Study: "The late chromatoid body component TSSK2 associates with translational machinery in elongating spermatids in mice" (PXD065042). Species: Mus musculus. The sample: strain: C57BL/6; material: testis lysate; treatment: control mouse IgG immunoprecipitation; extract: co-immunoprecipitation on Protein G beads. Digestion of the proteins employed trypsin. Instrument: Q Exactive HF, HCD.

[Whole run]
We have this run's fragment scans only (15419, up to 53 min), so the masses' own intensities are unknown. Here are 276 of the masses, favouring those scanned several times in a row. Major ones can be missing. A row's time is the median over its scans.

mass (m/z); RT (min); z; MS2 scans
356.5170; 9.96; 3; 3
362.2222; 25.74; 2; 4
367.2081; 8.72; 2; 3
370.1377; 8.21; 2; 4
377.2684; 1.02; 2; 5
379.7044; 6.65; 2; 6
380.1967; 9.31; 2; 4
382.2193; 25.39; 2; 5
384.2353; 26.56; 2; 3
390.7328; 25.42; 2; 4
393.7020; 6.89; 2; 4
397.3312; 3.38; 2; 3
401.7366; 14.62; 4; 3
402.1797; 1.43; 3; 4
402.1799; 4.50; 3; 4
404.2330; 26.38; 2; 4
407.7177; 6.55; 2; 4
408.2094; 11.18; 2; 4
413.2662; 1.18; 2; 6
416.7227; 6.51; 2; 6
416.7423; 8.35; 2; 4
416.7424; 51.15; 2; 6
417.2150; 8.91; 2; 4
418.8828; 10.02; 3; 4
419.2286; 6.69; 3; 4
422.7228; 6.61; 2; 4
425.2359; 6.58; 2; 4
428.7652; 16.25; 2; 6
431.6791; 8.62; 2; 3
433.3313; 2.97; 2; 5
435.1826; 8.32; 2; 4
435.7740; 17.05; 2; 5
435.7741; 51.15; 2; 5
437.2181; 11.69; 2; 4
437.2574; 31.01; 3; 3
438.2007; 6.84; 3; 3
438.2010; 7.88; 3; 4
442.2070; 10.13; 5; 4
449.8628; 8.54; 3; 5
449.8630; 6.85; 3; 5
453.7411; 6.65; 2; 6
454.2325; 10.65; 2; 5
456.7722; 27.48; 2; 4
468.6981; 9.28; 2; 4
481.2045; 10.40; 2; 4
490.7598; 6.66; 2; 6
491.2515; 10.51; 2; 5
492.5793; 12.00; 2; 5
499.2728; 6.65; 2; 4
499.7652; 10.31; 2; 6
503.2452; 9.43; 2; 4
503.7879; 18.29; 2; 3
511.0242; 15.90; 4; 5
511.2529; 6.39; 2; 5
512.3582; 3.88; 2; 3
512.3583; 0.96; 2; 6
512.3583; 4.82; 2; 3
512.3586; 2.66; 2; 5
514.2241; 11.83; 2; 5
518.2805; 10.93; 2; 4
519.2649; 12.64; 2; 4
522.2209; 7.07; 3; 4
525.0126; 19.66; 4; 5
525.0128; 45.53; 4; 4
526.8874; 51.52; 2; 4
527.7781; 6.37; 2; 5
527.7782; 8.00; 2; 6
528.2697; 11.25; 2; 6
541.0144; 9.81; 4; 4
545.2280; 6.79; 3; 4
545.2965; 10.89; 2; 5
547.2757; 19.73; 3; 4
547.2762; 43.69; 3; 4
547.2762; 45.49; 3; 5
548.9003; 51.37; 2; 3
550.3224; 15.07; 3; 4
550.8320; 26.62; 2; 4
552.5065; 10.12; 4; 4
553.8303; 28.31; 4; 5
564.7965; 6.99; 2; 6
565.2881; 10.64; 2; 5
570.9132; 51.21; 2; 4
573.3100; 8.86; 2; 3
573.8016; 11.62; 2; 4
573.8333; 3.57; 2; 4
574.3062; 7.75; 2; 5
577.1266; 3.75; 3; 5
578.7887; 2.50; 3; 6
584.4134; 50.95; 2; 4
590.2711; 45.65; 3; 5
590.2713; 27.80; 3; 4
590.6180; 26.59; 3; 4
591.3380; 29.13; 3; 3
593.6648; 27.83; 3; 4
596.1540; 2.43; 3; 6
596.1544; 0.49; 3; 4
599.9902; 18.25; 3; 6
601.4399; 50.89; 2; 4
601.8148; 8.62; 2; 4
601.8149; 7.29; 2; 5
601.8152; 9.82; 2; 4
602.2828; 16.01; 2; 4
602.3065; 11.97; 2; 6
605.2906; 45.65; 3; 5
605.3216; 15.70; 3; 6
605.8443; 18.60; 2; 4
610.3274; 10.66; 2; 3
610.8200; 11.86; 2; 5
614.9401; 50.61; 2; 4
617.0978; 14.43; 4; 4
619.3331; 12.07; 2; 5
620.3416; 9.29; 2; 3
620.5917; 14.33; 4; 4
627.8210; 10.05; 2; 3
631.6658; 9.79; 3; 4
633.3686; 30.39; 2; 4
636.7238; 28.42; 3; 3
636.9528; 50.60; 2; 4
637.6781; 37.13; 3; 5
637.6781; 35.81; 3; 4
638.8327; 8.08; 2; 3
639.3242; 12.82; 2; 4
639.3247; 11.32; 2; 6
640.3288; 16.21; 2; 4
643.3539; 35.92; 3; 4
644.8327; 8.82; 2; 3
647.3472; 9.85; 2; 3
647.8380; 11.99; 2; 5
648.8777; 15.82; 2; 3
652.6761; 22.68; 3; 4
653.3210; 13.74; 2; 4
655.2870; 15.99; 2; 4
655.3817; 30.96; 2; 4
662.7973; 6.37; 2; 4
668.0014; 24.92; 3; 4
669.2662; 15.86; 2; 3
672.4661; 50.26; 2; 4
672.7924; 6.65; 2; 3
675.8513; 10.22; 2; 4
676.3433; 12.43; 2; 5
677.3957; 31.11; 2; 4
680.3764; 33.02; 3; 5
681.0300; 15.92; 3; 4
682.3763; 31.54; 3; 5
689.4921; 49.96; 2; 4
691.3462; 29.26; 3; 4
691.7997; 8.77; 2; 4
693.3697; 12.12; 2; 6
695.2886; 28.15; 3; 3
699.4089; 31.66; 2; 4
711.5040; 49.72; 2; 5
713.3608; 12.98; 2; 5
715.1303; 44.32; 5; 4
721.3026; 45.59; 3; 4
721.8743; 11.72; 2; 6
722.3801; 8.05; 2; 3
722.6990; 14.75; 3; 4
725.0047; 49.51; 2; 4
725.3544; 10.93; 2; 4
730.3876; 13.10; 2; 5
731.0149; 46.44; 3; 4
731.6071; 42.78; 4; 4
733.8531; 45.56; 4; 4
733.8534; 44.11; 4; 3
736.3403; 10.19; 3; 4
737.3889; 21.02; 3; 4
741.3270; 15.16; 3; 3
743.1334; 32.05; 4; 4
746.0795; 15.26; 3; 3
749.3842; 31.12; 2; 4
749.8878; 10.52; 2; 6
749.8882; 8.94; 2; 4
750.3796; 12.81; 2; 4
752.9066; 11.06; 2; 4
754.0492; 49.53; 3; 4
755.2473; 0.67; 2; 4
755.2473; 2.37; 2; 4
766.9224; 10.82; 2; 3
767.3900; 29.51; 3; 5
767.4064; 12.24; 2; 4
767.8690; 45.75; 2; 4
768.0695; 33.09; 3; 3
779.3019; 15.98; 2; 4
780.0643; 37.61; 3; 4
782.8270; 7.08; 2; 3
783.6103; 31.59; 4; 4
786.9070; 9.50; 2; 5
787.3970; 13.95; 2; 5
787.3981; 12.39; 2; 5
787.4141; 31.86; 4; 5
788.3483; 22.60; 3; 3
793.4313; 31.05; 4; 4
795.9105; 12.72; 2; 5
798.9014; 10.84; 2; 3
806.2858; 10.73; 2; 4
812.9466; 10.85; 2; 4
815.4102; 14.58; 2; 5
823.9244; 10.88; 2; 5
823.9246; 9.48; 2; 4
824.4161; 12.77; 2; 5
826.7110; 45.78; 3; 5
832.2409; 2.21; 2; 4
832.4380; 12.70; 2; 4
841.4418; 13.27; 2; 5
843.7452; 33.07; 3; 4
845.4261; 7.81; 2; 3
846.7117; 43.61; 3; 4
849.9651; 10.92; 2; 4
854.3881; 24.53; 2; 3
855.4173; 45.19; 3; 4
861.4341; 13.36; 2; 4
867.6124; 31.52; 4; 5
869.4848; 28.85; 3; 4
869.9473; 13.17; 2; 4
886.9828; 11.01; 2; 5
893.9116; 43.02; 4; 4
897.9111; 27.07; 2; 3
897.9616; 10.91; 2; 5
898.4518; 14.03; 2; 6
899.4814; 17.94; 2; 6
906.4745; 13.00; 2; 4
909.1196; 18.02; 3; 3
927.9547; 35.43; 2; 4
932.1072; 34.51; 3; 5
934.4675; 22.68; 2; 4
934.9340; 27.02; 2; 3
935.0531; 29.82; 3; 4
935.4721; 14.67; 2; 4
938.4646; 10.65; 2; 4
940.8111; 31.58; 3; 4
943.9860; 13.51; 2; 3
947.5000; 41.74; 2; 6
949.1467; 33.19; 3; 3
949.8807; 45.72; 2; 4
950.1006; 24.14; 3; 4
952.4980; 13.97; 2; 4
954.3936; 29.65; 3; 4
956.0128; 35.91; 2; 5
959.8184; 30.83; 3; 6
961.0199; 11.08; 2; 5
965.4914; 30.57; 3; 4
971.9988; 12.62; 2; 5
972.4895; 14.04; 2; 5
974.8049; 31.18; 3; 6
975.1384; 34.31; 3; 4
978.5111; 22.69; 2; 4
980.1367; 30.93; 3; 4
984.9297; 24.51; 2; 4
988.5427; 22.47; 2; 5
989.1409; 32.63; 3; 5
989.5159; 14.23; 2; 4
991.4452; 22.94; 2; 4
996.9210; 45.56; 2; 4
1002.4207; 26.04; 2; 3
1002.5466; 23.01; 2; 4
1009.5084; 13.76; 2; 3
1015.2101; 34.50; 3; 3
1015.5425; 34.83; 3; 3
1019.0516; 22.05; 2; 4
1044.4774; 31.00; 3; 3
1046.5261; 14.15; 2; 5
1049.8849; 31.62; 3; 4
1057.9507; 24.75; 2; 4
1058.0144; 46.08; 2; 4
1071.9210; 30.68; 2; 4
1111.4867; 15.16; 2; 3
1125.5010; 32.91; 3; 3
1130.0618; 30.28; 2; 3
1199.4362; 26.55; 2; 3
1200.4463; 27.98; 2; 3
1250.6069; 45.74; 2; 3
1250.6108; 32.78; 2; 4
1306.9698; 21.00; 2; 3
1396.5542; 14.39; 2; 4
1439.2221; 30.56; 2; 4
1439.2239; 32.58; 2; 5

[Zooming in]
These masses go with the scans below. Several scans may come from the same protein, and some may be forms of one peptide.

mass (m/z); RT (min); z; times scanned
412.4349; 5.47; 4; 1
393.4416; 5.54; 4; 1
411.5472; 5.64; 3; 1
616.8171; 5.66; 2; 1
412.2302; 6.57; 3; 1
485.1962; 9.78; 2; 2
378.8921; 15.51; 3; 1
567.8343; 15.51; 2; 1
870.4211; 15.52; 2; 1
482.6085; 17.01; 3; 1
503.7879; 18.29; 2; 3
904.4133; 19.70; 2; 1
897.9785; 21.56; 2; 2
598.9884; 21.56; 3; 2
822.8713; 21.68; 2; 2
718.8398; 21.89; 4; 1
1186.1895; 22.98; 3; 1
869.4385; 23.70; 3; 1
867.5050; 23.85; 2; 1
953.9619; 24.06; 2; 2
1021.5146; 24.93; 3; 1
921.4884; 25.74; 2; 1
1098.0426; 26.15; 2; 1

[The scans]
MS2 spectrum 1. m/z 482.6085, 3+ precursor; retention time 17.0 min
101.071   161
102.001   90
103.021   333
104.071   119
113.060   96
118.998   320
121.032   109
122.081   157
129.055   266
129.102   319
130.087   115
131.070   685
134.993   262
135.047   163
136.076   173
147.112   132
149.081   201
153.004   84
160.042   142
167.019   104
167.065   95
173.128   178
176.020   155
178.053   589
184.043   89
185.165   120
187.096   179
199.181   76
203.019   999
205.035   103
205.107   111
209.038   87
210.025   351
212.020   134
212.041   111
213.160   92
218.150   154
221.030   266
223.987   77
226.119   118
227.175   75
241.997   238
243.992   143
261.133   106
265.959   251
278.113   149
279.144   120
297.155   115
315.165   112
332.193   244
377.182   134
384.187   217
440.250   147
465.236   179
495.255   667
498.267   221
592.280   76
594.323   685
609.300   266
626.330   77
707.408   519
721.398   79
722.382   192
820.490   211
Match: QGKSPQLLVYNAK
How sure: near certain, 99%
Fragment assignments:
101.071   161 = a1
102.001   90 = unknown
103.021   333 = unknown
104.071   119 = unknown
113.060   96 = unknown
118.998   320 = unknown
121.032   109 = unknown
122.081   157 = unknown
129.055   266 = unknown
129.102   319 = y1-H2O
130.087   115 = y1-NH3
131.070   685 = unknown
134.993   262 = unknown
135.047   163 = unknown
136.076   173 = imm Y
147.112   132 = y1
149.081   201 = b3-NH3++
153.004   84 = unknown
160.042   142 = unknown
167.019   104 = unknown
167.065   95 = unknown
173.128   178 = unknown
176.020   155 = unknown
178.053   589 = unknown
184.043   89 = unknown
185.165   120 = unknown
187.096   179 = unknown
199.181   76 = unknown
203.019   999 = unknown
205.035   103 = unknown
205.107   111 = unknown
209.038   87 = unknown
210.025   351 = unknown
212.020   134 = unknown
212.041   111 = unknown
213.160   92 = unknown
218.150   154 = y2
221.030   266 = unknown
223.987   77 = unknown
226.119   118 = unknown
227.175   75 = unknown
241.997   238 = unknown
243.992   143 = unknown
261.133   106 = unknown
265.959   251 = unknown
278.113   149 = unknown
279.144   120 = unknown
297.155   115 = b3-NH3
315.165   112 = y3-NH3
332.193   244 = y3
377.182   134 = internal VYN
384.187   217 = b4-NH3
440.250   147 = unknown
465.236   179 = unknown
495.255   667 = y4
498.267   221 = b5
592.280   76 = unknown
594.323   685 = y5
609.300   266 = b6-NH3
626.330   77 = b6
707.408   519 = y6
721.398   79 = b7-H2O
722.382   192 = b7-NH3
820.490   211 = y7

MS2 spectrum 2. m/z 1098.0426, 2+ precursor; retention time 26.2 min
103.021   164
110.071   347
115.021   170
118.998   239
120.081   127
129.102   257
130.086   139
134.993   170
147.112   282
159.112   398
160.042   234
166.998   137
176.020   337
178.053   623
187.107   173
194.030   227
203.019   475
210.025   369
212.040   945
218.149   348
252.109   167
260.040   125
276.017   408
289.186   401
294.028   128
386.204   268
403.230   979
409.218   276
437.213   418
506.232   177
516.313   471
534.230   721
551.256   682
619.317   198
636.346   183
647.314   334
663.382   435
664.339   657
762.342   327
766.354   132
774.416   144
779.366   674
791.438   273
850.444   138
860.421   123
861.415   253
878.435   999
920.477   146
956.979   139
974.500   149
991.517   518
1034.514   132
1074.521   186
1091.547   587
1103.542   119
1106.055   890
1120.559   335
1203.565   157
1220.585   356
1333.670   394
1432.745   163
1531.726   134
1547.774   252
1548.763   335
Match: not identified

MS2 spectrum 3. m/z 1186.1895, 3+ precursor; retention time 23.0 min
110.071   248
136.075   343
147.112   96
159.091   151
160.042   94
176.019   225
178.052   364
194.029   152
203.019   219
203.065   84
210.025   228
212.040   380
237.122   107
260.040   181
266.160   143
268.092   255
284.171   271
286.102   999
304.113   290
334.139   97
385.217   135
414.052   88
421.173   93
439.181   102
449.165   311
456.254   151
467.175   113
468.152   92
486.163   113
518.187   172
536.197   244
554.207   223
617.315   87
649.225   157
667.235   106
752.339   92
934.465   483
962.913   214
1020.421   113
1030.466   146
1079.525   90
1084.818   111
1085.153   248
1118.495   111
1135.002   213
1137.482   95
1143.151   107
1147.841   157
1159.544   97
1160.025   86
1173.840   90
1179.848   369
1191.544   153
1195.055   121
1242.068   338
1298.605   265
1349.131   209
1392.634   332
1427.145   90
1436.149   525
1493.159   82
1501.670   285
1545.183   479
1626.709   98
Match: no confident match

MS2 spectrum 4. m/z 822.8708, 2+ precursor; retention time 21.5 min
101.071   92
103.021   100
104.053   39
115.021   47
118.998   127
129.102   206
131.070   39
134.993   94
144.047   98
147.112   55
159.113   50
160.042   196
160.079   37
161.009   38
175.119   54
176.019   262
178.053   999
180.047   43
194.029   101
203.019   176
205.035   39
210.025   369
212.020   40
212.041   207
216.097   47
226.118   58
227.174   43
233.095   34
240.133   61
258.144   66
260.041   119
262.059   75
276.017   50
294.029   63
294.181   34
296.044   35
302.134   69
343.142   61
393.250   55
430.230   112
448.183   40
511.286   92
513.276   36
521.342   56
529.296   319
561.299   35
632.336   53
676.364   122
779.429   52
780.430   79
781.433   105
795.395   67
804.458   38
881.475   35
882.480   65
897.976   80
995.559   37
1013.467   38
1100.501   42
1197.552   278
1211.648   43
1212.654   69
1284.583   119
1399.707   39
Match: MTQSPSSMYASLGER
How sure: very likely, 90%
Fragment assignments:
101.071   92 = imm Q
103.021   100 = unknown
104.053   39 = imm M
115.021   47 = unknown
118.998   127 = unknown
129.102   206 = unknown
131.070   39 = unknown
134.993   94 = unknown
144.047   98 = unknown
147.112   55 = unknown
159.113   50 = unknown
160.042   196 = unknown
160.079   37 = unknown
161.009   38 = unknown
175.119   54 = y1
176.019   262 = unknown
178.053   999 = unknown
180.047   43 = unknown
194.029   101 = unknown
203.019   176 = unknown
205.035   39 = unknown
210.025   369 = unknown
212.020   40 = unknown
212.041   207 = unknown
216.097   47 = unknown
226.118   58 = unknown
227.174   43 = unknown
233.095   34 = b2
240.133   61 = unknown
258.144   66 = unknown
260.041   119 = unknown
262.059   75 = unknown
276.017   50 = unknown
294.029   63 = unknown
294.181   34 = unknown
296.044   35 = unknown
302.134   69 = unknown
343.142   61 = b3-H2O
393.250   55 = unknown
430.230   112 = unknown
448.183   40 = b4
511.286   92 = unknown
513.276   36 = unknown
521.342   56 = unknown
529.296   319 = unknown
561.299   35 = y5
632.336   53 = y6
676.364   122 = unknown
779.429   52 = unknown
780.430   79 = unknown
781.433   105 = unknown
795.395   67 = y7
804.458   38 = unknown
881.475   35 = unknown
882.480   65 = unknown
897.976   80 = unknown
995.559   37 = unknown
1013.467   38 = y9
1100.501   42 = y10
1197.552   278 = y11
1211.648   43 = unknown
1212.654   69 = unknown
1284.583   119 = unknown
1399.707   39 = unknown

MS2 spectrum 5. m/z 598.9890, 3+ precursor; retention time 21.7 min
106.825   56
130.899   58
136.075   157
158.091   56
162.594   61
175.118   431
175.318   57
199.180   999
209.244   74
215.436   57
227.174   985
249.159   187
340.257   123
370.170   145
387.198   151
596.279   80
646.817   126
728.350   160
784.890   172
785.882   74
Match: LLIYGASNRYTGVPDR
How sure: very likely, 90%
Fragment assignments:
106.825   56 = unknown
130.899   58 = unknown
136.075   157 = imm Y
158.091   56 = y1-NH3
162.594   61 = unknown
175.118   431 = y1
175.318   57 = unknown
199.180   999 = a2
209.244   74 = unknown
215.436   57 = unknown
227.174   985 = b2
249.159   187 = unknown
340.257   123 = b3
370.170   145 = y3-NH3
387.198   151 = y3
596.279   80 = unknown
646.817   126 = y12++
728.350   160 = y13++
784.890   172 = y14++
785.882   74 = unknown

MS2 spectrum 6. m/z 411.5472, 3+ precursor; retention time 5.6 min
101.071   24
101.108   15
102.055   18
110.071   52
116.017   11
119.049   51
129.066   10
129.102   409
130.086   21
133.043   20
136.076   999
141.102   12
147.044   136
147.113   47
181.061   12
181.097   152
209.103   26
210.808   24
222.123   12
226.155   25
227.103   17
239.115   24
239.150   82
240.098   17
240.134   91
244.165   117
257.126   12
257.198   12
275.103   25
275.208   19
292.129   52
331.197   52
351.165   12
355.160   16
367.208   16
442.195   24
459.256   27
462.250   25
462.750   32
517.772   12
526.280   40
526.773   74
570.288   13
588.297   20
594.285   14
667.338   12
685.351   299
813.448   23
Match: YQQKPEQSPK
How sure: near certain, 99%
Fragment assignments:
101.071   24 = imm Q
101.108   15 = imm K
102.055   18 = imm E
110.071   52 = unknown
116.017   11 = unknown
119.049   51 = unknown
129.066   10 = unknown
129.102   409 = y1-H2O
130.086   21 = y1-NH3
133.043   20 = unknown
136.076   999 = imm Y
141.102   12 = unknown
147.044   136 = unknown
147.113   47 = y1
181.061   12 = unknown
181.097   152 = unknown
209.103   26 = unknown
210.808   24 = unknown
222.123   12 = unknown
226.155   25 = y2-H2O
227.103   17 = internal PE
239.115   24 = unknown
239.150   82 = unknown
240.098   17 = unknown
240.134   91 = unknown
244.165   117 = y2
257.126   12 = internal QQ
257.198   12 = unknown
275.103   25 = b2-NH3
275.208   19 = unknown
292.129   52 = b2
331.197   52 = y3
351.165   12 = unknown
355.160   16 = internal PEQ
367.208   16 = unknown
442.195   24 = internal PEQS
459.256   27 = y4
462.250   25 = y8-H2O++
462.750   32 = unknown
517.772   12 = unknown
526.280   40 = y9-H2O++
526.773   74 = y9-NH3++
570.288   13 = y5-H2O
588.297   20 = y5
594.285   14 = unknown
667.338   12 = y6-H2O
685.351   299 = y6
813.448   23 = y7

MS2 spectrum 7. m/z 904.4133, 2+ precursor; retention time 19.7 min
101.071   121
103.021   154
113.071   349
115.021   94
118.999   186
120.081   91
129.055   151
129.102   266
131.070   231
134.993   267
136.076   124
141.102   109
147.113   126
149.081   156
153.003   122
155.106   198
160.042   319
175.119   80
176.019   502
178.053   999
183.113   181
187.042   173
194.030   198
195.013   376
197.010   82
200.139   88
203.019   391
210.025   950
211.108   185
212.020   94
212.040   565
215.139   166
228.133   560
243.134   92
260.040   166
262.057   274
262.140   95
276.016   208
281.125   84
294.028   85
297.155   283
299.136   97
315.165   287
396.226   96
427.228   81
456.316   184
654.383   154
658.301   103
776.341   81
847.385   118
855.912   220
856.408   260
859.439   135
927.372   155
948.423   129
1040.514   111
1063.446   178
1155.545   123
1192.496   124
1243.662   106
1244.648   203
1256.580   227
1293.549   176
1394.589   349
Match: LNSVTTEDTATYYCAR
How sure: near certain, 99%
Fragment assignments:
101.071   121 = unknown
103.021   154 = unknown
113.071   349 = unknown
115.021   94 = unknown
118.999   186 = unknown
120.081   91 = unknown
129.055   151 = unknown
129.102   266 = unknown
131.070   231 = unknown
134.993   267 = unknown
136.076   124 = imm Y
141.102   109 = unknown
147.113   126 = unknown
149.081   156 = unknown
153.003   122 = unknown
155.106   198 = unknown
160.042   319 = unknown
175.119   80 = y1
176.019   502 = unknown
178.053   999 = unknown
183.113   181 = unknown
187.042   173 = unknown
194.030   198 = unknown
195.013   376 = unknown
197.010   82 = unknown
200.139   88 = a2
203.019   391 = unknown
210.025   950 = unknown
211.108   185 = b2-NH3
212.020   94 = unknown
212.040   565 = unknown
215.139   166 = unknown
228.133   560 = b2
243.134   92 = unknown
260.040   166 = unknown
262.057   274 = unknown
262.140   95 = unknown
276.016   208 = unknown
281.125   84 = unknown
294.028   85 = unknown
297.155   283 = b3-H2O
299.136   97 = unknown
315.165   287 = b3
396.226   96 = b4-H2O
427.228   81 = unknown
456.316   184 = unknown
654.383   154 = unknown
658.301   103 = unknown
776.341   81 = y6
847.385   118 = y7
855.912   220 = unknown
856.408   260 = unknown
859.439   135 = unknown
927.372   155 = unknown
948.423   129 = y8
1040.514   111 = unknown
1063.446   178 = y9
1155.545   123 = unknown
1192.496   124 = y10
1243.662   106 = unknown
1244.648   203 = unknown
1256.580   227 = unknown
1293.549   176 = y11
1394.589   349 = y12

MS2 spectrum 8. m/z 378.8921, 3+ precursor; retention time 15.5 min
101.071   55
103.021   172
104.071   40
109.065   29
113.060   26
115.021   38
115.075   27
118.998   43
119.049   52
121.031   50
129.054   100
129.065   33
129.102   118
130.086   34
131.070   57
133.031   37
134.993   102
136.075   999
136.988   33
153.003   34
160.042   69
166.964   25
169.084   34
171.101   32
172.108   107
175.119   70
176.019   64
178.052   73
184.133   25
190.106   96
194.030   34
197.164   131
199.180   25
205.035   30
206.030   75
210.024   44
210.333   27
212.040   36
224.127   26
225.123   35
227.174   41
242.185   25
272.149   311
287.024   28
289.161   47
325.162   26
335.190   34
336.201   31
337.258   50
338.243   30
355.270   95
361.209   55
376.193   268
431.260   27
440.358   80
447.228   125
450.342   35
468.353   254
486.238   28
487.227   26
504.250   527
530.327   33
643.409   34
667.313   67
Match: KLLIYGASNR
How sure: near certain, 99%
Fragment assignments:
101.071   55 = internal GA-CO
103.021   172 = unknown
104.071   40 = unknown
109.065   29 = unknown
113.060   26 = unknown
115.021   38 = unknown
115.075   27 = unknown
118.998   43 = unknown
119.049   52 = unknown
121.031   50 = unknown
129.054   100 = unknown
129.065   33 = internal GA
129.102   118 = unknown
130.086   34 = unknown
131.070   57 = unknown
133.031   37 = unknown
134.993   102 = unknown
136.075   999 = imm Y
136.988   33 = unknown
153.003   34 = unknown
160.042   69 = unknown
166.964   25 = unknown
169.084   34 = unknown
171.101   32 = unknown
172.108   107 = unknown
175.119   70 = y1
176.019   64 = unknown
178.052   73 = unknown
184.133   25 = unknown
190.106   96 = unknown
194.030   34 = unknown
197.164   131 = unknown
199.180   25 = internal LL-CO
205.035   30 = unknown
206.030   75 = unknown
210.024   44 = unknown
210.333   27 = unknown
212.040   36 = unknown
224.127   26 = unknown
225.123   35 = unknown
227.174   41 = internal LL
242.185   25 = b2
272.149   311 = unknown
287.024   28 = unknown
289.161   47 = y2
325.162   26 = unknown
335.190   34 = unknown
336.201   31 = unknown
337.258   50 = b3-H2O
338.243   30 = b3-NH3
355.270   95 = b3
361.209   55 = unknown
376.193   268 = y3
431.260   27 = unknown
440.358   80 = a4
447.228   125 = y4
450.342   35 = b4-H2O
468.353   254 = b4
486.238   28 = y5-H2O
487.227   26 = y5-NH3
504.250   527 = y5
530.327   33 = unknown
643.409   34 = unknown
667.313   67 = y6

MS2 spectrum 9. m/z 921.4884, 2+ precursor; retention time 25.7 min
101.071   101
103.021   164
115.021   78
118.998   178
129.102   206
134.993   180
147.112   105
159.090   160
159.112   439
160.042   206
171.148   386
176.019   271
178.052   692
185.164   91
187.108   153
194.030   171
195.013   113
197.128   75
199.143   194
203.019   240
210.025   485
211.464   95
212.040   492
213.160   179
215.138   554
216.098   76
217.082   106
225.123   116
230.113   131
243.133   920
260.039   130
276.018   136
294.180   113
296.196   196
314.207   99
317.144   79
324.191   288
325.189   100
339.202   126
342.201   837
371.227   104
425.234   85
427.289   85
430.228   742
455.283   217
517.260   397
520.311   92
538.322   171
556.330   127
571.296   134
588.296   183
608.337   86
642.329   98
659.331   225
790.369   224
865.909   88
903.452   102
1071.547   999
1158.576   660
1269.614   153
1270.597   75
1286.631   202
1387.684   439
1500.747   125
Match: EIVLTQSPALMAASPGEK
How sure: near certain, 99%
Fragment assignments:
101.071   101 = imm Q
103.021   164 = unknown
115.021   78 = unknown
118.998   178 = unknown
129.102   206 = y1-H2O
134.993   180 = unknown
147.112   105 = y1
159.090   160 = unknown
159.112   439 = unknown
160.042   206 = unknown
171.148   386 = unknown
176.019   271 = unknown
178.052   692 = unknown
185.164   91 = internal IV-CO
187.108   153 = unknown
194.030   171 = unknown
195.013   113 = unknown
197.128   75 = unknown
199.143   194 = unknown
203.019   240 = unknown
210.025   485 = unknown
211.464   95 = unknown
212.040   492 = unknown
213.160   179 = internal IV
215.138   554 = a2
216.098   76 = internal QS
217.082   106 = unknown
225.123   116 = b2-H2O
230.113   131 = internal TQ
243.133   920 = b2
260.039   130 = unknown
276.018   136 = unknown
294.180   113 = unknown
296.196   196 = unknown
314.207   99 = a3
317.144   79 = internal TQS
324.191   288 = b3-H2O
325.189   100 = unknown
339.202   126 = unknown
342.201   837 = b3
371.227   104 = unknown
425.234   85 = unknown
427.289   85 = a4
430.228   742 = y4
455.283   217 = b4
517.260   397 = y5
520.311   92 = unknown
538.322   171 = b5-H2O
556.330   127 = b5
571.296   134 = unknown
588.296   183 = y6
608.337   86 = unknown
642.329   98 = unknown
659.331   225 = y7
790.369   224 = y8
865.909   88 = unknown
903.452   102 = y9
1071.547   999 = y11
1158.576   660 = y12
1269.614   153 = y13-NH3
1270.597   75 = unknown
1286.631   202 = y13
1387.684   439 = y14
1500.747   125 = unknown

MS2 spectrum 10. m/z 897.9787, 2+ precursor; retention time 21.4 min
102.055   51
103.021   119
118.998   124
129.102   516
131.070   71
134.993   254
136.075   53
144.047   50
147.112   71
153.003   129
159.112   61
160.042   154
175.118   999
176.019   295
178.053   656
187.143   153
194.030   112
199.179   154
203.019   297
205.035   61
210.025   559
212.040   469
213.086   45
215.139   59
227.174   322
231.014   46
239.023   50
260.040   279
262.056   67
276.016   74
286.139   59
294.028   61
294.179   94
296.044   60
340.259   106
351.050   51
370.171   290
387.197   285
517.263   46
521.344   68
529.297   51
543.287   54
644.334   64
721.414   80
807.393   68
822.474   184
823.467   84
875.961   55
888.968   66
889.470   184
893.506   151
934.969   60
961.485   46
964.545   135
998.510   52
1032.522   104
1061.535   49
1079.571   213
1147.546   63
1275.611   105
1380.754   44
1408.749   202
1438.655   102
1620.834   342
The same neutral mass as scan 5, at another charge and at about the same time. Shared peaks include scan 5's b2, b3, y1 and y3.
Match: LLIYGASNRYTGVPDR
How sure: very likely, 90%
Fragment assignments:
102.055   51 = unknown
103.021   119 = unknown
118.998   124 = unknown
129.102   516 = unknown
131.070   71 = unknown
134.993   254 = unknown
136.075   53 = imm Y
144.047   50 = unknown
147.112   71 = unknown
153.003   129 = unknown
159.112   61 = unknown
160.042   154 = unknown
175.118   999 = y1
176.019   295 = unknown
178.053   656 = unknown
187.143   153 = unknown
194.030   112 = unknown
199.179   154 = a2
203.019   297 = unknown
205.035   61 = unknown
210.025   559 = unknown
212.040   469 = unknown
213.086   45 = unknown
215.139   59 = unknown
227.174   322 = b2
231.014   46 = unknown
239.023   50 = unknown
260.040   279 = unknown
262.056   67 = unknown
276.016   74 = unknown
286.139   59 = unknown
294.028   61 = unknown
294.179   94 = unknown
296.044   60 = unknown
340.259   106 = b3
351.050   51 = unknown
370.171   290 = y3-NH3
387.197   285 = y3
517.263   46 = unknown
521.344   68 = unknown
529.297   51 = unknown
543.287   54 = y5
644.334   64 = y6
721.414   80 = unknown
807.393   68 = y7
822.474   184 = unknown
823.467   84 = unknown
875.961   55 = unknown
888.968   66 = prec-H2O++
889.470   184 = prec-NH3++
893.506   151 = unknown
934.969   60 = unknown
961.485   46 = unknown
964.545   135 = unknown
998.510   52 = unknown
1032.522   104 = unknown
1061.535   49 = unknown
1079.571   213 = unknown
1147.546   63 = y10-NH3
1275.611   105 = y12-NH3
1380.754   44 = a13
1408.749   202 = b13
1438.655   102 = y13-NH3
1620.834   342 = b15

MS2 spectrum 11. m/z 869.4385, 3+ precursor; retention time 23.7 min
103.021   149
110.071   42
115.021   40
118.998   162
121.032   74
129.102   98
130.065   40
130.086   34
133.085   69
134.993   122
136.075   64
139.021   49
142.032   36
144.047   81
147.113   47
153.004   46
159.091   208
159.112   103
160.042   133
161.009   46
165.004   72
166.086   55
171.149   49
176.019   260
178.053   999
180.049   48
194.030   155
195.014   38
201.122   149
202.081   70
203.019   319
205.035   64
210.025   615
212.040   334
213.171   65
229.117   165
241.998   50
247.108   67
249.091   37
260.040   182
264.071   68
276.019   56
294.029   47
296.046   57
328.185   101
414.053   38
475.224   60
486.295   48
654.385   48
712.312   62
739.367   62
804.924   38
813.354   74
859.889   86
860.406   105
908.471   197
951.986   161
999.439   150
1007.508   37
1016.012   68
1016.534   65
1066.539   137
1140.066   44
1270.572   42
Match: DIVM[+15.9949]TQSPATLSVTPGDRVSLSC[+57.0215]R
How sure: very likely, 90%
Fragment assignments:
103.021   149 = unknown
110.071   42 = unknown
115.021   40 = unknown
118.998   162 = unknown
121.032   74 = unknown
129.102   98 = unknown
130.065   40 = unknown
130.086   34 = unknown
133.085   69 = unknown
134.993   122 = unknown
136.075   64 = unknown
139.021   49 = unknown
142.032   36 = unknown
144.047   81 = unknown
147.113   47 = unknown
153.004   46 = unknown
159.091   208 = unknown
159.112   103 = unknown
160.042   133 = unknown
161.009   46 = unknown
165.004   72 = unknown
166.086   55 = unknown
171.149   49 = unknown
176.019   260 = unknown
178.053   999 = unknown
180.049   48 = unknown
194.030   155 = unknown
195.014   38 = unknown
201.122   149 = a2
202.081   70 = unknown
203.019   319 = unknown
205.035   64 = unknown
210.025   615 = unknown
212.040   334 = unknown
213.171   65 = unknown
229.117   165 = b2
241.998   50 = unknown
247.108   67 = unknown
249.091   37 = unknown
260.040   182 = unknown
264.071   68 = unknown
276.019   56 = unknown
294.029   47 = unknown
296.046   57 = unknown
328.185   101 = b3
414.053   38 = unknown
475.224   60 = b4
486.295   48 = unknown
654.385   48 = unknown
712.312   62 = unknown
739.367   62 = unknown
804.924   38 = unknown
813.354   74 = unknown
859.889   86 = unknown
860.406   105 = unknown
908.471   197 = y17++
951.986   161 = y18++
999.439   150 = unknown
1007.508   37 = y19-NH3++
1016.012   68 = y19++
1016.534   65 = unknown
1066.539   137 = y20++
1140.066   44 = y21++
1270.572   42 = unknown

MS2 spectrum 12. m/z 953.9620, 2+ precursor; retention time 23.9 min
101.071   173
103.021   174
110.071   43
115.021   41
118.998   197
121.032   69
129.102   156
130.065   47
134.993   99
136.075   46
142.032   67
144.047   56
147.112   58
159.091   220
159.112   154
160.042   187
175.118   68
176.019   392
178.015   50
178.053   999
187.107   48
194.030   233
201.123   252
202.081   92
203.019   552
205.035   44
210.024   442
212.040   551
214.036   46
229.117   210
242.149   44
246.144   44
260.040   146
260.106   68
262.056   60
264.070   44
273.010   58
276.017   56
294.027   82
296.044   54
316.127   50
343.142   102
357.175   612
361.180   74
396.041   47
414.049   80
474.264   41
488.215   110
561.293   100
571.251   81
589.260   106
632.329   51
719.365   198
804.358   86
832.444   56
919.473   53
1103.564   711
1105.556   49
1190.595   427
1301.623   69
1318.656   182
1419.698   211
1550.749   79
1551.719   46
Match: DIQMTQSPSSLSASLGER
How sure: near certain, 99%
Fragment assignments:
101.071   173 = imm Q
103.021   174 = unknown
110.071   43 = unknown
115.021   41 = unknown
118.998   197 = unknown
121.032   69 = unknown
129.102   156 = unknown
130.065   47 = unknown
134.993   99 = unknown
136.075   46 = unknown
142.032   67 = unknown
144.047   56 = unknown
147.112   58 = unknown
159.091   220 = unknown
159.112   154 = unknown
160.042   187 = unknown
175.118   68 = y1
176.019   392 = unknown
178.015   50 = unknown
178.053   999 = unknown
187.107   48 = unknown
194.030   233 = unknown
201.123   252 = a2
202.081   92 = unknown
203.019   552 = unknown
205.035   44 = unknown
210.024   442 = unknown
212.040   551 = unknown
214.036   46 = unknown
229.117   210 = b2
242.149   44 = unknown
246.144   44 = unknown
260.040   146 = unknown
260.106   68 = unknown
262.056   60 = unknown
264.070   44 = unknown
273.010   58 = unknown
276.017   56 = unknown
294.027   82 = unknown
296.044   54 = unknown
316.127   50 = unknown
343.142   102 = unknown
357.175   612 = b3
361.180   74 = y3
396.041   47 = unknown
414.049   80 = unknown
474.264   41 = y4
488.215   110 = b4
561.293   100 = y5
571.251   81 = b5-H2O
589.260   106 = b5
632.329   51 = y6
719.365   198 = y7
804.358   86 = b7
832.444   56 = y8
919.473   53 = y9
1103.564   711 = y11
1105.556   49 = unknown
1190.595   427 = y12
1301.623   69 = y13-NH3
1318.656   182 = y13
1419.698   211 = y14
1550.749   79 = y15
1551.719   46 = unknown

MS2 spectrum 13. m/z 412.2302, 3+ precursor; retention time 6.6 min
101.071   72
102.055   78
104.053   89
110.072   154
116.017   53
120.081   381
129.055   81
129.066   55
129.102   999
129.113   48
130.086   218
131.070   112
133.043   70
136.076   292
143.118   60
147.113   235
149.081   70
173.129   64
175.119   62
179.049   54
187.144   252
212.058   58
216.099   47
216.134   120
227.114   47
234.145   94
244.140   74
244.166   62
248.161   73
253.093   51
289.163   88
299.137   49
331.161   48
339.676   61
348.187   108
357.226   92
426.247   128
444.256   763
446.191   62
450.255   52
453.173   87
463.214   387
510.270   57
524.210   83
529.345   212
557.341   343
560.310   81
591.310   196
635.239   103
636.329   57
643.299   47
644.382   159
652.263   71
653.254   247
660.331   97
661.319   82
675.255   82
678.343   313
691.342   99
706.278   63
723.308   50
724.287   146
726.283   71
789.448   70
Match: SRLSISKDNSK
How sure: near certain, 99%
Fragment assignments:
101.071   72 = unknown
102.055   78 = unknown
104.053   89 = unknown
110.072   154 = unknown
116.017   53 = unknown
120.081   381 = unknown
129.055   81 = unknown
129.066   55 = unknown
129.102   999 = y1-H2O
129.113   48 = imm R
130.086   218 = y1-NH3
131.070   112 = unknown
133.043   70 = unknown
136.076   292 = unknown
143.118   60 = unknown
147.113   235 = y1
149.081   70 = unknown
173.129   64 = unknown
175.119   62 = unknown
179.049   54 = unknown
187.144   252 = unknown
212.058   58 = unknown
216.099   47 = unknown
216.134   120 = y2-H2O
227.114   47 = b2-NH3
234.145   94 = y2
244.140   74 = b2
244.166   62 = unknown
248.161   73 = unknown
253.093   51 = unknown
289.163   88 = unknown
299.137   49 = unknown
331.161   48 = y3-NH3
339.676   61 = y6++
348.187   108 = y3
357.226   92 = b3
426.247   128 = b4-H2O
444.256   763 = b4
446.191   62 = y4-NH3
450.255   52 = unknown
453.173   87 = unknown
463.214   387 = y4
510.270   57 = unknown
524.210   83 = unknown
529.345   212 = a5
557.341   343 = b5
560.310   81 = unknown
591.310   196 = y5
635.239   103 = unknown
636.329   57 = unknown
643.299   47 = unknown
644.382   159 = unknown
652.263   71 = unknown
653.254   247 = unknown
660.331   97 = y6-H2O
661.319   82 = y6-NH3
675.255   82 = unknown
678.343   313 = y6
691.342   99 = unknown
706.278   63 = unknown
723.308   50 = unknown
724.287   146 = unknown
726.283   71 = unknown
789.448   70 = unknown

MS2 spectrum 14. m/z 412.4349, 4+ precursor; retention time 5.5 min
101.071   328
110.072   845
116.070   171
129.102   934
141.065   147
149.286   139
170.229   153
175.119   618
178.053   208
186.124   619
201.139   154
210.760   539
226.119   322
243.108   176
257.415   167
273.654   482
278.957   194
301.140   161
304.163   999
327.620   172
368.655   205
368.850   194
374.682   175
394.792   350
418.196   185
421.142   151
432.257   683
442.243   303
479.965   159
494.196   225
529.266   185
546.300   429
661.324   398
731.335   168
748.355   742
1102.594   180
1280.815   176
Match: M[+15.9949]GDTHQNVSDNKER
How sure: near certain, 99%
Fragment assignments:
101.071   328 = imm Q
110.072   845 = imm H
116.070   171 = unknown
129.102   934 = unknown
141.065   147 = b2-CH4SO
149.286   139 = unknown
170.229   153 = unknown
175.119   618 = y1
178.053   208 = unknown
186.124   619 = unknown
201.139   154 = unknown
210.760   539 = unknown
226.119   322 = unknown
243.108   176 = internal QN
257.415   167 = unknown
273.654   482 = y4++
278.957   194 = unknown
301.140   161 = unknown
304.163   999 = y2
327.620   172 = unknown
368.655   205 = unknown
368.850   194 = unknown
374.682   175 = y6++
394.792   350 = unknown
418.196   185 = unknown
421.142   151 = b4
432.257   683 = y3
442.243   303 = unknown
479.965   159 = unknown
494.196   225 = b5-CH4SO
529.266   185 = y4-NH3
546.300   429 = y4
661.324   398 = y5
731.335   168 = y6-NH3
748.355   742 = y6
1102.594   180 = unknown
1280.815   176 = unknown

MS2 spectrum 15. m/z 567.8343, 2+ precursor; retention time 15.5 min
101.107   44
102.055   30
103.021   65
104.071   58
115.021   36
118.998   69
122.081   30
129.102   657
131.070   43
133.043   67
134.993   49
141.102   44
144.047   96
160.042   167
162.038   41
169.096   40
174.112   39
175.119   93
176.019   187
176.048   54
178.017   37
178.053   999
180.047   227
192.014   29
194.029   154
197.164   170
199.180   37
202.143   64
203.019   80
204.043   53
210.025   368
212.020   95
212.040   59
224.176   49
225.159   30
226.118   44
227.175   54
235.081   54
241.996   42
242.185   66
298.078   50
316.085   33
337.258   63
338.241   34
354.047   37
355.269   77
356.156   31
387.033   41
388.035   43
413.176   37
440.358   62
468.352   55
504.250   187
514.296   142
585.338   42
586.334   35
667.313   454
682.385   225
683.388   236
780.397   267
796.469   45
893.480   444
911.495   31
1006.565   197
The same neutral mass as scan 8, at another charge and at about the same time. Recurring here: scan 8's b2, b3, b4, y1, y5 and y6.
Match: KLLIYGASNR
How sure: near certain, 99%
Fragment assignments:
101.107   44 = a1
102.055   30 = unknown
103.021   65 = unknown
104.071   58 = unknown
115.021   36 = unknown
118.998   69 = unknown
122.081   30 = unknown
129.102   657 = unknown
131.070   43 = unknown
133.043   67 = unknown
134.993   49 = unknown
141.102   44 = unknown
144.047   96 = unknown
160.042   167 = unknown
162.038   41 = unknown
169.096   40 = unknown
174.112   39 = unknown
175.119   93 = y1
176.019   187 = unknown
176.048   54 = unknown
178.017   37 = unknown
178.053   999 = unknown
180.047   227 = unknown
192.014   29 = unknown
194.029   154 = unknown
197.164   170 = unknown
199.180   37 = unknown
202.143   64 = unknown
203.019   80 = unknown
204.043   53 = unknown
210.025   368 = unknown
212.020   95 = unknown
212.040   59 = unknown
224.176   49 = b2-H2O
225.159   30 = b2-NH3
226.118   44 = unknown
227.175   54 = unknown
235.081   54 = unknown
241.996   42 = unknown
242.185   66 = b2
298.078   50 = unknown
316.085   33 = unknown
337.258   63 = b3-H2O
338.241   34 = b3-NH3
354.047   37 = unknown
355.269   77 = b3
356.156   31 = unknown
387.033   41 = unknown
388.035   43 = unknown
413.176   37 = unknown
440.358   62 = a4
468.352   55 = b4
504.250   187 = y5
514.296   142 = unknown
585.338   42 = unknown
586.334   35 = unknown
667.313   454 = y6
682.385   225 = unknown
683.388   236 = unknown
780.397   267 = y7
796.469   45 = unknown
893.480   444 = y8
911.495   31 = unknown
1006.565   197 = y9

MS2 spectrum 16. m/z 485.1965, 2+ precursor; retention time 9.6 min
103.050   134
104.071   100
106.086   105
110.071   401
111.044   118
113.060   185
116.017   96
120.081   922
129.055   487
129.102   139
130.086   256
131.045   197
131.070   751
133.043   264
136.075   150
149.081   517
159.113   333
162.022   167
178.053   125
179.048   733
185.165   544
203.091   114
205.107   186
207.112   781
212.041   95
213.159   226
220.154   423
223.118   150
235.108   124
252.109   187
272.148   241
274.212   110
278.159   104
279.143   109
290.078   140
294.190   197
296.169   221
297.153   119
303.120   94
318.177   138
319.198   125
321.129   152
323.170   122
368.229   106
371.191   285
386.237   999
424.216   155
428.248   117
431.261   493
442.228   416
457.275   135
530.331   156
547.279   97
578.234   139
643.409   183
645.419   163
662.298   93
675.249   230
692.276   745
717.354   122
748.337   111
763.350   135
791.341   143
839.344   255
Match: [+43.0058]-SFNRNEC[+57.0215]
How sure: very likely, 85%
Runners-up: something else (long shot, 15%)
Fragment assignments:
103.050   134 = a1
104.071   100 = unknown
106.086   105 = unknown
110.071   401 = unknown
111.044   118 = unknown
113.060   185 = unknown
116.017   96 = unknown
120.081   922 = imm F
129.055   487 = unknown
129.102   139 = unknown
130.086   256 = unknown
131.045   197 = b1
131.070   751 = unknown
133.043   264 = imm C(cam)
136.075   150 = unknown
149.081   517 = unknown
159.113   333 = unknown
162.022   167 = unknown
178.053   125 = unknown
179.048   733 = y1
185.165   544 = unknown
203.091   114 = unknown
205.107   186 = unknown
207.112   781 = unknown
212.041   95 = unknown
213.159   226 = unknown
220.154   423 = unknown
223.118   150 = unknown
235.108   124 = unknown
252.109   187 = unknown
272.148   241 = unknown
274.212   110 = unknown
278.159   104 = unknown
279.143   109 = unknown
290.078   140 = y2-H2O
294.190   197 = unknown
296.169   221 = unknown
297.153   119 = unknown
303.120   94 = unknown
318.177   138 = unknown
319.198   125 = unknown
321.129   152 = unknown
323.170   122 = unknown
368.229   106 = unknown
371.191   285 = unknown
386.237   999 = unknown
424.216   155 = unknown
428.248   117 = unknown
431.261   493 = unknown
442.228   416 = unknown
457.275   135 = unknown
530.331   156 = unknown
547.279   97 = unknown
578.234   139 = y4
643.409   183 = unknown
645.419   163 = unknown
662.298   93 = b5
675.249   230 = y5-NH3
692.276   745 = y5
717.354   122 = unknown
748.337   111 = unknown
763.350   135 = a6
791.341   143 = b6
839.344   255 = y6

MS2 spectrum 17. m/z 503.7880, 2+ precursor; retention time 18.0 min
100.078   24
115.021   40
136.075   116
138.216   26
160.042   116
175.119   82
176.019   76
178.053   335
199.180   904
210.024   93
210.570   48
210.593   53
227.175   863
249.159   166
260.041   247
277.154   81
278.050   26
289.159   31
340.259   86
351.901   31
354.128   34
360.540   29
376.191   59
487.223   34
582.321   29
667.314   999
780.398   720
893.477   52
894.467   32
Compared with scan 15, the neutral mass is about 128.09 Da lighter. Recurring here: that scan's y1, y6, y7 and y8. Moved by the same mass: that scan's b3 to 227.175 (b2 here), b4 to 340.259 (b3 here).
Match: LLIYGASNR
How sure: near certain, 99%
Fragment assignments:
100.078   24 = unknown
115.021   40 = unknown
136.075   116 = imm Y
138.216   26 = unknown
160.042   116 = unknown
175.119   82 = y1
176.019   76 = unknown
178.053   335 = unknown
199.180   904 = a2
210.024   93 = unknown
210.570   48 = unknown
210.593   53 = unknown
227.175   863 = b2
249.159   166 = internal IY-CO
260.041   247 = unknown
277.154   81 = internal IY
278.050   26 = unknown
289.159   31 = y2
340.259   86 = b3
351.901   31 = unknown
354.128   34 = unknown
360.540   29 = unknown
376.191   59 = y3
487.223   34 = y5-NH3
582.321   29 = unknown
667.314   999 = y6
780.398   720 = y7
893.477   52 = y8
894.467   32 = unknown

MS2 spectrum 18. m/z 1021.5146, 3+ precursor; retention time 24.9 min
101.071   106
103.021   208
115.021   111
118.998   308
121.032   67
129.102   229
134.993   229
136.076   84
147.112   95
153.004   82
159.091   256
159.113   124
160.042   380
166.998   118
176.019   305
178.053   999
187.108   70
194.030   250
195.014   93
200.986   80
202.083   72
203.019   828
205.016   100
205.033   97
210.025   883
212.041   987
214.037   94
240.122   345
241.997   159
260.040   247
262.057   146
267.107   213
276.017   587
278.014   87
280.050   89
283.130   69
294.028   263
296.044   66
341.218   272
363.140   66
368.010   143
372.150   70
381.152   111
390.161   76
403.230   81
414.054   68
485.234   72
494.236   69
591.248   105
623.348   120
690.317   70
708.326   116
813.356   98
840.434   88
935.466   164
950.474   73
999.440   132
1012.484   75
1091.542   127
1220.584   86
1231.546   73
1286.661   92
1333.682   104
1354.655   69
Match: SSQSLLNSGNQKN[+0.9840]YLAWYQQKPGQPPK
How sure: long shot, 15%
Runners-up: SSQSLLN[+0.9840]SGNQKNYLAWYQQKPGQPPK (long shot, 10%); SSQSLLNSGN[+0.9840]QKNYLAWYQQKPGQPPK (long shot, 10%); something else (likely, 65%)
These differ only in where the modification sits.
Fragment assignments (top candidate):
101.071   106 = imm Q
103.021   208 = unknown
115.021   111 = unknown
118.998   308 = unknown
121.032   67 = unknown
129.102   229 = y1-H2O
134.993   229 = unknown
136.076   84 = imm Y
147.112   95 = y1
153.004   82 = unknown
159.091   256 = imm W
159.113   124 = unknown
160.042   380 = unknown
166.998   118 = unknown
176.019   305 = unknown
178.053   999 = unknown
187.108   70 = unknown
194.030   250 = unknown
195.014   93 = unknown
200.986   80 = unknown
202.083   72 = unknown
203.019   828 = unknown
205.016   100 = unknown
205.033   97 = unknown
210.025   883 = unknown
212.041   987 = unknown
214.037   94 = unknown
240.122   345 = unknown
241.997   159 = unknown
260.040   247 = unknown
262.057   146 = unknown
267.107   213 = unknown
276.017   587 = unknown
278.014   87 = unknown
280.050   89 = unknown
283.130   69 = unknown
294.028   263 = unknown
296.044   66 = unknown
341.218   272 = y3
363.140   66 = unknown
368.010   143 = unknown
372.150   70 = b4-H2O
381.152   111 = unknown
390.161   76 = b4
403.230   81 = unknown
414.054   68 = unknown
485.234   72 = b5-H2O
494.236   69 = unknown
591.248   105 = unknown
623.348   120 = y6
690.317   70 = unknown
708.326   116 = unknown
813.356   98 = unknown
840.434   88 = unknown
935.466   164 = unknown
950.474   73 = unknown
999.440   132 = unknown
1012.484   75 = unknown
1091.542   127 = unknown
1220.584   86 = b21++
1231.546   73 = unknown
1286.661   92 = unknown
1333.682   104 = unknown
1354.655   69 = unknown

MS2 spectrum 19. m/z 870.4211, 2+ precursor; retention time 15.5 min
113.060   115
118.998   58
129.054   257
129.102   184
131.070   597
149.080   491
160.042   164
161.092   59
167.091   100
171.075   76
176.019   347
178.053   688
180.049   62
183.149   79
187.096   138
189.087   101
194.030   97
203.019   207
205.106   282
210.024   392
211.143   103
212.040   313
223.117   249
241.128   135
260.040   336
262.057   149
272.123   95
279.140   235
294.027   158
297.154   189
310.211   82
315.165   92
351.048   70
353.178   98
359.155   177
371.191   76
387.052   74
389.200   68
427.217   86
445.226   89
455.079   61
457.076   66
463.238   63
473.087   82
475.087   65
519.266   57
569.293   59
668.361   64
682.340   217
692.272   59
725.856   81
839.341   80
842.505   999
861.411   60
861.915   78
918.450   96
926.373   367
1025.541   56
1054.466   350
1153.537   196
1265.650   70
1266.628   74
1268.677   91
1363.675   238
Match: TSTSPIVKSFNRNEC[+57.0215]
How sure: near certain, 99%
Fragment assignments:
113.060   115 = unknown
118.998   58 = unknown
129.054   257 = unknown
129.102   184 = unknown
131.070   597 = unknown
149.080   491 = unknown
160.042   164 = unknown
161.092   59 = a2
167.091   100 = unknown
171.075   76 = b2-H2O
176.019   347 = unknown
178.053   688 = unknown
180.049   62 = unknown
183.149   79 = unknown
187.096   138 = unknown
189.087   101 = b2
194.030   97 = unknown
203.019   207 = unknown
205.106   282 = unknown
210.024   392 = unknown
211.143   103 = unknown
212.040   313 = unknown
223.117   249 = unknown
241.128   135 = unknown
260.040   336 = unknown
262.057   149 = unknown
272.123   95 = b3-H2O
279.140   235 = unknown
294.027   158 = unknown
297.154   189 = unknown
310.211   82 = internal PIV
315.165   92 = unknown
351.048   70 = unknown
353.178   98 = unknown
359.155   177 = b4-H2O
371.191   76 = unknown
387.052   74 = unknown
389.200   68 = unknown
427.217   86 = unknown
445.226   89 = unknown
455.079   61 = unknown
457.076   66 = unknown
463.238   63 = unknown
473.087   82 = unknown
475.087   65 = unknown
519.266   57 = unknown
569.293   59 = b6-H2O
668.361   64 = b7-H2O
682.340   217 = y11++
692.272   59 = y5
725.856   81 = y12++
839.341   80 = y6
842.505   999 = unknown
861.411   60 = prec-H2O++
861.915   78 = prec-NH3++
918.450   96 = unknown
926.373   367 = y7
1025.541   56 = unknown
1054.466   350 = y8
1153.537   196 = y9
1265.650   70 = unknown
1266.628   74 = y10
1268.677   91 = unknown
1363.675   238 = y11

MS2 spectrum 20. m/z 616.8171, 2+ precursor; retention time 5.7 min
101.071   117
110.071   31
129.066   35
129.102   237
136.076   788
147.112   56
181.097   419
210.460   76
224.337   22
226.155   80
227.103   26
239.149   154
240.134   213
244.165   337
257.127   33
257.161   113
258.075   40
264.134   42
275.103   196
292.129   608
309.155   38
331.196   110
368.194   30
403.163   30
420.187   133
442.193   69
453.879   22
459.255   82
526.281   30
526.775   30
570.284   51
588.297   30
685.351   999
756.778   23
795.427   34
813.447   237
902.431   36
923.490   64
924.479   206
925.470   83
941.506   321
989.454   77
The same neutral mass as scan 6, at another charge and at about the same time. The peaks in common include scan 6's b2, y1, y2, y3, y4, y5, y6 and y7.
Match: YQQKPEQSPK
How sure: near certain, 99%
Fragment assignments:
101.071   117 = imm Q
110.071   31 = unknown
129.066   35 = unknown
129.102   237 = y1-H2O
136.076   788 = imm Y
147.112   56 = y1
181.097   419 = unknown
210.460   76 = unknown
224.337   22 = unknown
226.155   80 = y2-H2O
227.103   26 = internal PE
239.149   154 = unknown
240.134   213 = unknown
244.165   337 = y2
257.127   33 = unknown
257.161   113 = internal QK
258.075   40 = unknown
264.134   42 = a2
275.103   196 = b2-NH3
292.129   608 = b2
309.155   38 = unknown
331.196   110 = y3
368.194   30 = unknown
403.163   30 = b3-NH3
420.187   133 = b3
442.193   69 = internal PEQS
453.879   22 = unknown
459.255   82 = y4
526.281   30 = y9-H2O++
526.775   30 = y9-NH3++
570.284   51 = y5-H2O
588.297   30 = y5
685.351   999 = y6
756.778   23 = unknown
795.427   34 = y7-H2O
813.447   237 = y7
902.431   36 = b7
923.490   64 = y8-H2O
924.479   206 = y8-NH3
925.470   83 = unknown
941.506   321 = y8
989.454   77 = b8

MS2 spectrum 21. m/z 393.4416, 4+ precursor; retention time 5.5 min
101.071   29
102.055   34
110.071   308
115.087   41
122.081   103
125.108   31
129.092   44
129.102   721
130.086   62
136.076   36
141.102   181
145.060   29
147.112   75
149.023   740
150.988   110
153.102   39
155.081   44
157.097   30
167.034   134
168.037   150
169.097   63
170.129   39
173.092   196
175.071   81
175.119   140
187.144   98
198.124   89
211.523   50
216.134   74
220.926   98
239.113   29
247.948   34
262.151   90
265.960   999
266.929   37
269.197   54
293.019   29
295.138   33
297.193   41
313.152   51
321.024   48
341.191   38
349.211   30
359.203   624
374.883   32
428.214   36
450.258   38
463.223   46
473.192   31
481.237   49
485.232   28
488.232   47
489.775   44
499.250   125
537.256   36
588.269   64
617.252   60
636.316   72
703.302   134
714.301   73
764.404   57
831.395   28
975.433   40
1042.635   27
Match: DSKPAPGSKDNDPSR
How sure: near certain, 99%
Fragment assignments:
101.071   29 = unknown
102.055   34 = unknown
110.071   308 = unknown
115.087   41 = unknown
122.081   103 = unknown
125.108   31 = unknown
129.092   44 = unknown
129.102   721 = unknown
130.086   62 = unknown
136.076   36 = unknown
141.102   181 = unknown
145.060   29 = unknown
147.112   75 = unknown
149.023   740 = unknown
150.988   110 = unknown
153.102   39 = unknown
155.081   44 = unknown
157.097   30 = unknown
167.034   134 = unknown
168.037   150 = unknown
169.097   63 = unknown
170.129   39 = unknown
173.092   196 = unknown
175.071   81 = a2
175.119   140 = y1
187.144   98 = unknown
198.124   89 = unknown
211.523   50 = unknown
216.134   74 = unknown
220.926   98 = unknown
239.113   29 = unknown
247.948   34 = unknown
262.151   90 = y2
265.960   999 = unknown
266.929   37 = unknown
269.197   54 = unknown
293.019   29 = unknown
295.138   33 = unknown
297.193   41 = internal KPA
313.152   51 = b3-H2O
321.024   48 = unknown
341.191   38 = y3-H2O
349.211   30 = unknown
359.203   624 = y3
374.883   32 = unknown
428.214   36 = b4
450.258   38 = unknown
463.223   46 = unknown
473.192   31 = unknown
481.237   49 = b5-H2O
485.232   28 = internal PGSKD
488.232   47 = y9++
489.775   44 = unknown
499.250   125 = b5
537.256   36 = unknown
588.269   64 = y5
617.252   60 = unknown
636.316   72 = unknown
703.302   134 = y6
714.301   73 = unknown
764.404   57 = unknown
831.395   28 = y7
975.433   40 = y9
1042.635   27 = unknown

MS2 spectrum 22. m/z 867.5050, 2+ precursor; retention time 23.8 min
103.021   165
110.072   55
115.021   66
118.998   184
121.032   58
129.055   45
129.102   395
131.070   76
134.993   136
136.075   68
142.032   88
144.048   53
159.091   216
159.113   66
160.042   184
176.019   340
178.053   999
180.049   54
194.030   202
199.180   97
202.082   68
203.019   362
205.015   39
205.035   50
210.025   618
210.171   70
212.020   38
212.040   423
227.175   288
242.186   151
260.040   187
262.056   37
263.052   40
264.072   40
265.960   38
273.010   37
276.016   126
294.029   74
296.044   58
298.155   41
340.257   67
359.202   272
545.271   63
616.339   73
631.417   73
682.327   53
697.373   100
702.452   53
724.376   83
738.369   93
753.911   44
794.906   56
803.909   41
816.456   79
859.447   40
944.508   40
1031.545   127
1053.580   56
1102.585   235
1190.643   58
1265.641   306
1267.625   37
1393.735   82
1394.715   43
Match: LLIKYASQSISGIPSR via the M+1 peak
How sure: near certain, 99%
Fragment assignments:
103.021   165 = unknown
110.072   55 = unknown
115.021   66 = unknown
118.998   184 = unknown
121.032   58 = unknown
129.055   45 = unknown
129.102   395 = unknown
131.070   76 = unknown
134.993   136 = unknown
136.075   68 = imm Y
142.032   88 = unknown
144.048   53 = unknown
159.091   216 = unknown
159.113   66 = unknown
160.042   184 = unknown
176.019   340 = unknown
178.053   999 = unknown
180.049   54 = unknown
194.030   202 = unknown
199.180   97 = a2
202.082   68 = unknown
203.019   362 = unknown
205.015   39 = unknown
205.035   50 = unknown
210.025   618 = unknown
210.171   70 = unknown
212.020   38 = unknown
212.040   423 = unknown
227.175   288 = b2
242.186   151 = unknown
260.040   187 = unknown
262.056   37 = unknown
263.052   40 = unknown
264.072   40 = unknown
265.960   38 = unknown
273.010   37 = unknown
276.016   126 = unknown
294.029   74 = unknown
296.044   58 = unknown
298.155   41 = unknown
340.257   67 = b3
359.202   272 = y3
545.271   63 = unknown
616.339   73 = y6
631.417   73 = b5
682.327   53 = unknown
697.373   100 = y13++
702.452   53 = b6
724.376   83 = unknown
738.369   93 = unknown
753.911   44 = y14++
794.906   56 = unknown
803.909   41 = unknown
816.456   79 = y8
859.447   40 = unknown
944.508   40 = y9
1031.545   127 = y10
1053.580   56 = unknown
1102.585   235 = y11
1190.643   58 = unknown
1265.641   306 = y12
1267.625   37 = unknown
1393.735   82 = y13
1394.715   43 = unknown

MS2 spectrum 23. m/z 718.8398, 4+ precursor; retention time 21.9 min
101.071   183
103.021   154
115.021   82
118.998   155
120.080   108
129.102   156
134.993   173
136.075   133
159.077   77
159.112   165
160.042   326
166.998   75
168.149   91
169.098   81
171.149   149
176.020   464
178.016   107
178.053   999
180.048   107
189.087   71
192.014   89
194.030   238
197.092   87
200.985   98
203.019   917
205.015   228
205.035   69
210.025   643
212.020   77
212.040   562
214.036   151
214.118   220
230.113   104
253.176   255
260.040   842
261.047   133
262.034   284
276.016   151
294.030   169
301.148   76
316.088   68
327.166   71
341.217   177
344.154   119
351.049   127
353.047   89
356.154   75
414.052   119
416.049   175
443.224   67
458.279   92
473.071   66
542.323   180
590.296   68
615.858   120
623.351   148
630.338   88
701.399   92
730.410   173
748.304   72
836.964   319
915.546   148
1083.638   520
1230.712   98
Match: ASQSVSTSSYSYMHWYQQKPGQPPK
How sure: toss-up, 60%
Runners-up: something else (toss-up, 40%)
Fragment assignments:
101.071   183 = imm Q
103.021   154 = unknown
115.021   82 = unknown
118.998   155 = unknown
120.080   108 = unknown
129.102   156 = y1-H2O
134.993   173 = unknown
136.075   133 = imm Y
159.077   77 = b2
159.112   165 = unknown
160.042   326 = unknown
166.998   75 = unknown
168.149   91 = unknown
169.098   81 = unknown
171.149   149 = unknown
176.020   464 = unknown
178.016   107 = unknown
178.053   999 = unknown
180.048   107 = unknown
189.087   71 = unknown
192.014   89 = unknown
194.030   238 = unknown
197.092   87 = unknown
200.985   98 = unknown
203.019   917 = unknown
205.015   228 = unknown
205.035   69 = unknown
210.025   643 = unknown
212.020   77 = unknown
212.040   562 = unknown
214.036   151 = unknown
214.118   220 = unknown
230.113   104 = unknown
253.176   255 = unknown
260.040   842 = unknown
261.047   133 = unknown
262.034   284 = unknown
276.016   151 = unknown
294.030   169 = unknown
301.148   76 = unknown
316.088   68 = unknown
327.166   71 = unknown
341.217   177 = y3
344.154   119 = unknown
351.049   127 = unknown
353.047   89 = unknown
356.154   75 = b4-H2O
414.052   119 = unknown
416.049   175 = unknown
443.224   67 = unknown
458.279   92 = unknown
473.071   66 = unknown
542.323   180 = unknown
590.296   68 = unknown
615.858   120 = unknown
623.351   148 = y6
630.338   88 = unknown
701.399   92 = unknown
730.410   173 = unknown
748.304   72 = unknown
836.964   319 = unknown
915.546   148 = unknown
1083.638   520 = unknown
1230.712   98 = unknown

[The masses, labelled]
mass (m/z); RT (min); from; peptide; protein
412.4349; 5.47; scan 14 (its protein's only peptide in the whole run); M[+15.9949]GDTHQNVSDNKER; Trim21 (rests on one peptide)
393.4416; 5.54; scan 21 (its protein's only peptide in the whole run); DSKPAPGSKDNDPSR; Oxct2a (or a close relative) (rests on one peptide)
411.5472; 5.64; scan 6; YQQKPEQSPK; Ig kappa chain V-V region MOPC 21 (P01634)
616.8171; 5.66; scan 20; YQQKPEQSPK; Ig kappa chain V-V region MOPC 21 (P01634)
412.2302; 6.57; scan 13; SRLSISKDNSK; IgM heavy chain variable region (K7TD32) (or a close relative)
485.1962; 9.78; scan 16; [+43.0058]-SFNRNEC[+57.0215]; Anti-colorectal carcinoma light chain (Q7TS98)
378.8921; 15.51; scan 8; KLLIYGASNR; Ig kappa chain V-V region MOPC 21 (P01634) (or a close relative)
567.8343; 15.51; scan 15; KLLIYGASNR; Ig kappa chain V-V region MOPC 21 (P01634) (or a close relative)
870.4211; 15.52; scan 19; TSTSPIVKSFNRNEC[+57.0215]; Anti-colorectal carcinoma light chain (Q7TS98)
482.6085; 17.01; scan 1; QGKSPQLLVYNAK; Igk
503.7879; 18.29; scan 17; LLIYGASNR; Ig kappa chain V-V region MOPC 21 (P01634) (or a close relative)
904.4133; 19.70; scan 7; LNSVTTEDTATYYCAR; Ighv3-6 (or a close relative)
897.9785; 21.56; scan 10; LLIYGASNRYTGVPDR; Ig kappa chain V-V region MOPC 21 (P01634)
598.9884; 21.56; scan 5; LLIYGASNRYTGVPDR; Ig kappa chain V-V region MOPC 21 (P01634)
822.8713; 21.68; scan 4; MTQSPSSMYASLGER; Anti-colorectal carcinoma light chain (Q7TS98)
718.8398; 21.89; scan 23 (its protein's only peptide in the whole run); ASQSVSTSSYSYMHWYQQKPGQPPK (uncertain); Igkv3-7, if the peptide is right (rests on one peptide)
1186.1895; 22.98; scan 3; unknown; -
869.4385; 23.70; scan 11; DIVM[+15.9949]TQSPATLSVTPGDRVSLSC[+57.0215]R; B2 12-1 anti-human butyrylcholinesterase (BChE) light chain variable region (A0A0M4KPD8)
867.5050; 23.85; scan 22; LLIKYASQSISGIPSR via the M+1 peak; B2 12-1 anti-human butyrylcholinesterase (BChE) light chain variable region (A0A0M4KPD8)
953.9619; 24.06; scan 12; DIQMTQSPSSLSASLGER; Igkv9-120 (or a close relative)
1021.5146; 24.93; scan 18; SSQSLLNSGNQKN[+0.9840]YLAWYQQKPGQPPK (only a guess); Igkv8-28, if the peptide is right
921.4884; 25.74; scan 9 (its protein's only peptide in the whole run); EIVLTQSPALMAASPGEK; Igkv4-53 (rests on one peptide)
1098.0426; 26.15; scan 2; unknown; -

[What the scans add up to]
- Scans 4, 16 and 19: 3 peptides of Anti-colorectal carcinoma light chain (Q7TS98). These scans cover residues 26-40 and 222-236 of its 236 residues.
- Scans 5, 6, 8, 10, 15, 17 and 20: 4 peptides of Ig kappa chain V-V region MOPC 21 (P01634). These scans cover residues 65-90 of its 136 residues. 2 of the peptides could also come from a close relative.
- Scans 11 and 22: 2 peptides of B2 12-1 anti-human butyrylcholinesterase (BChE) light chain variable region (A0A0M4KPD8). These scans cover residues 1-24 and 46-61 of its 107 residues.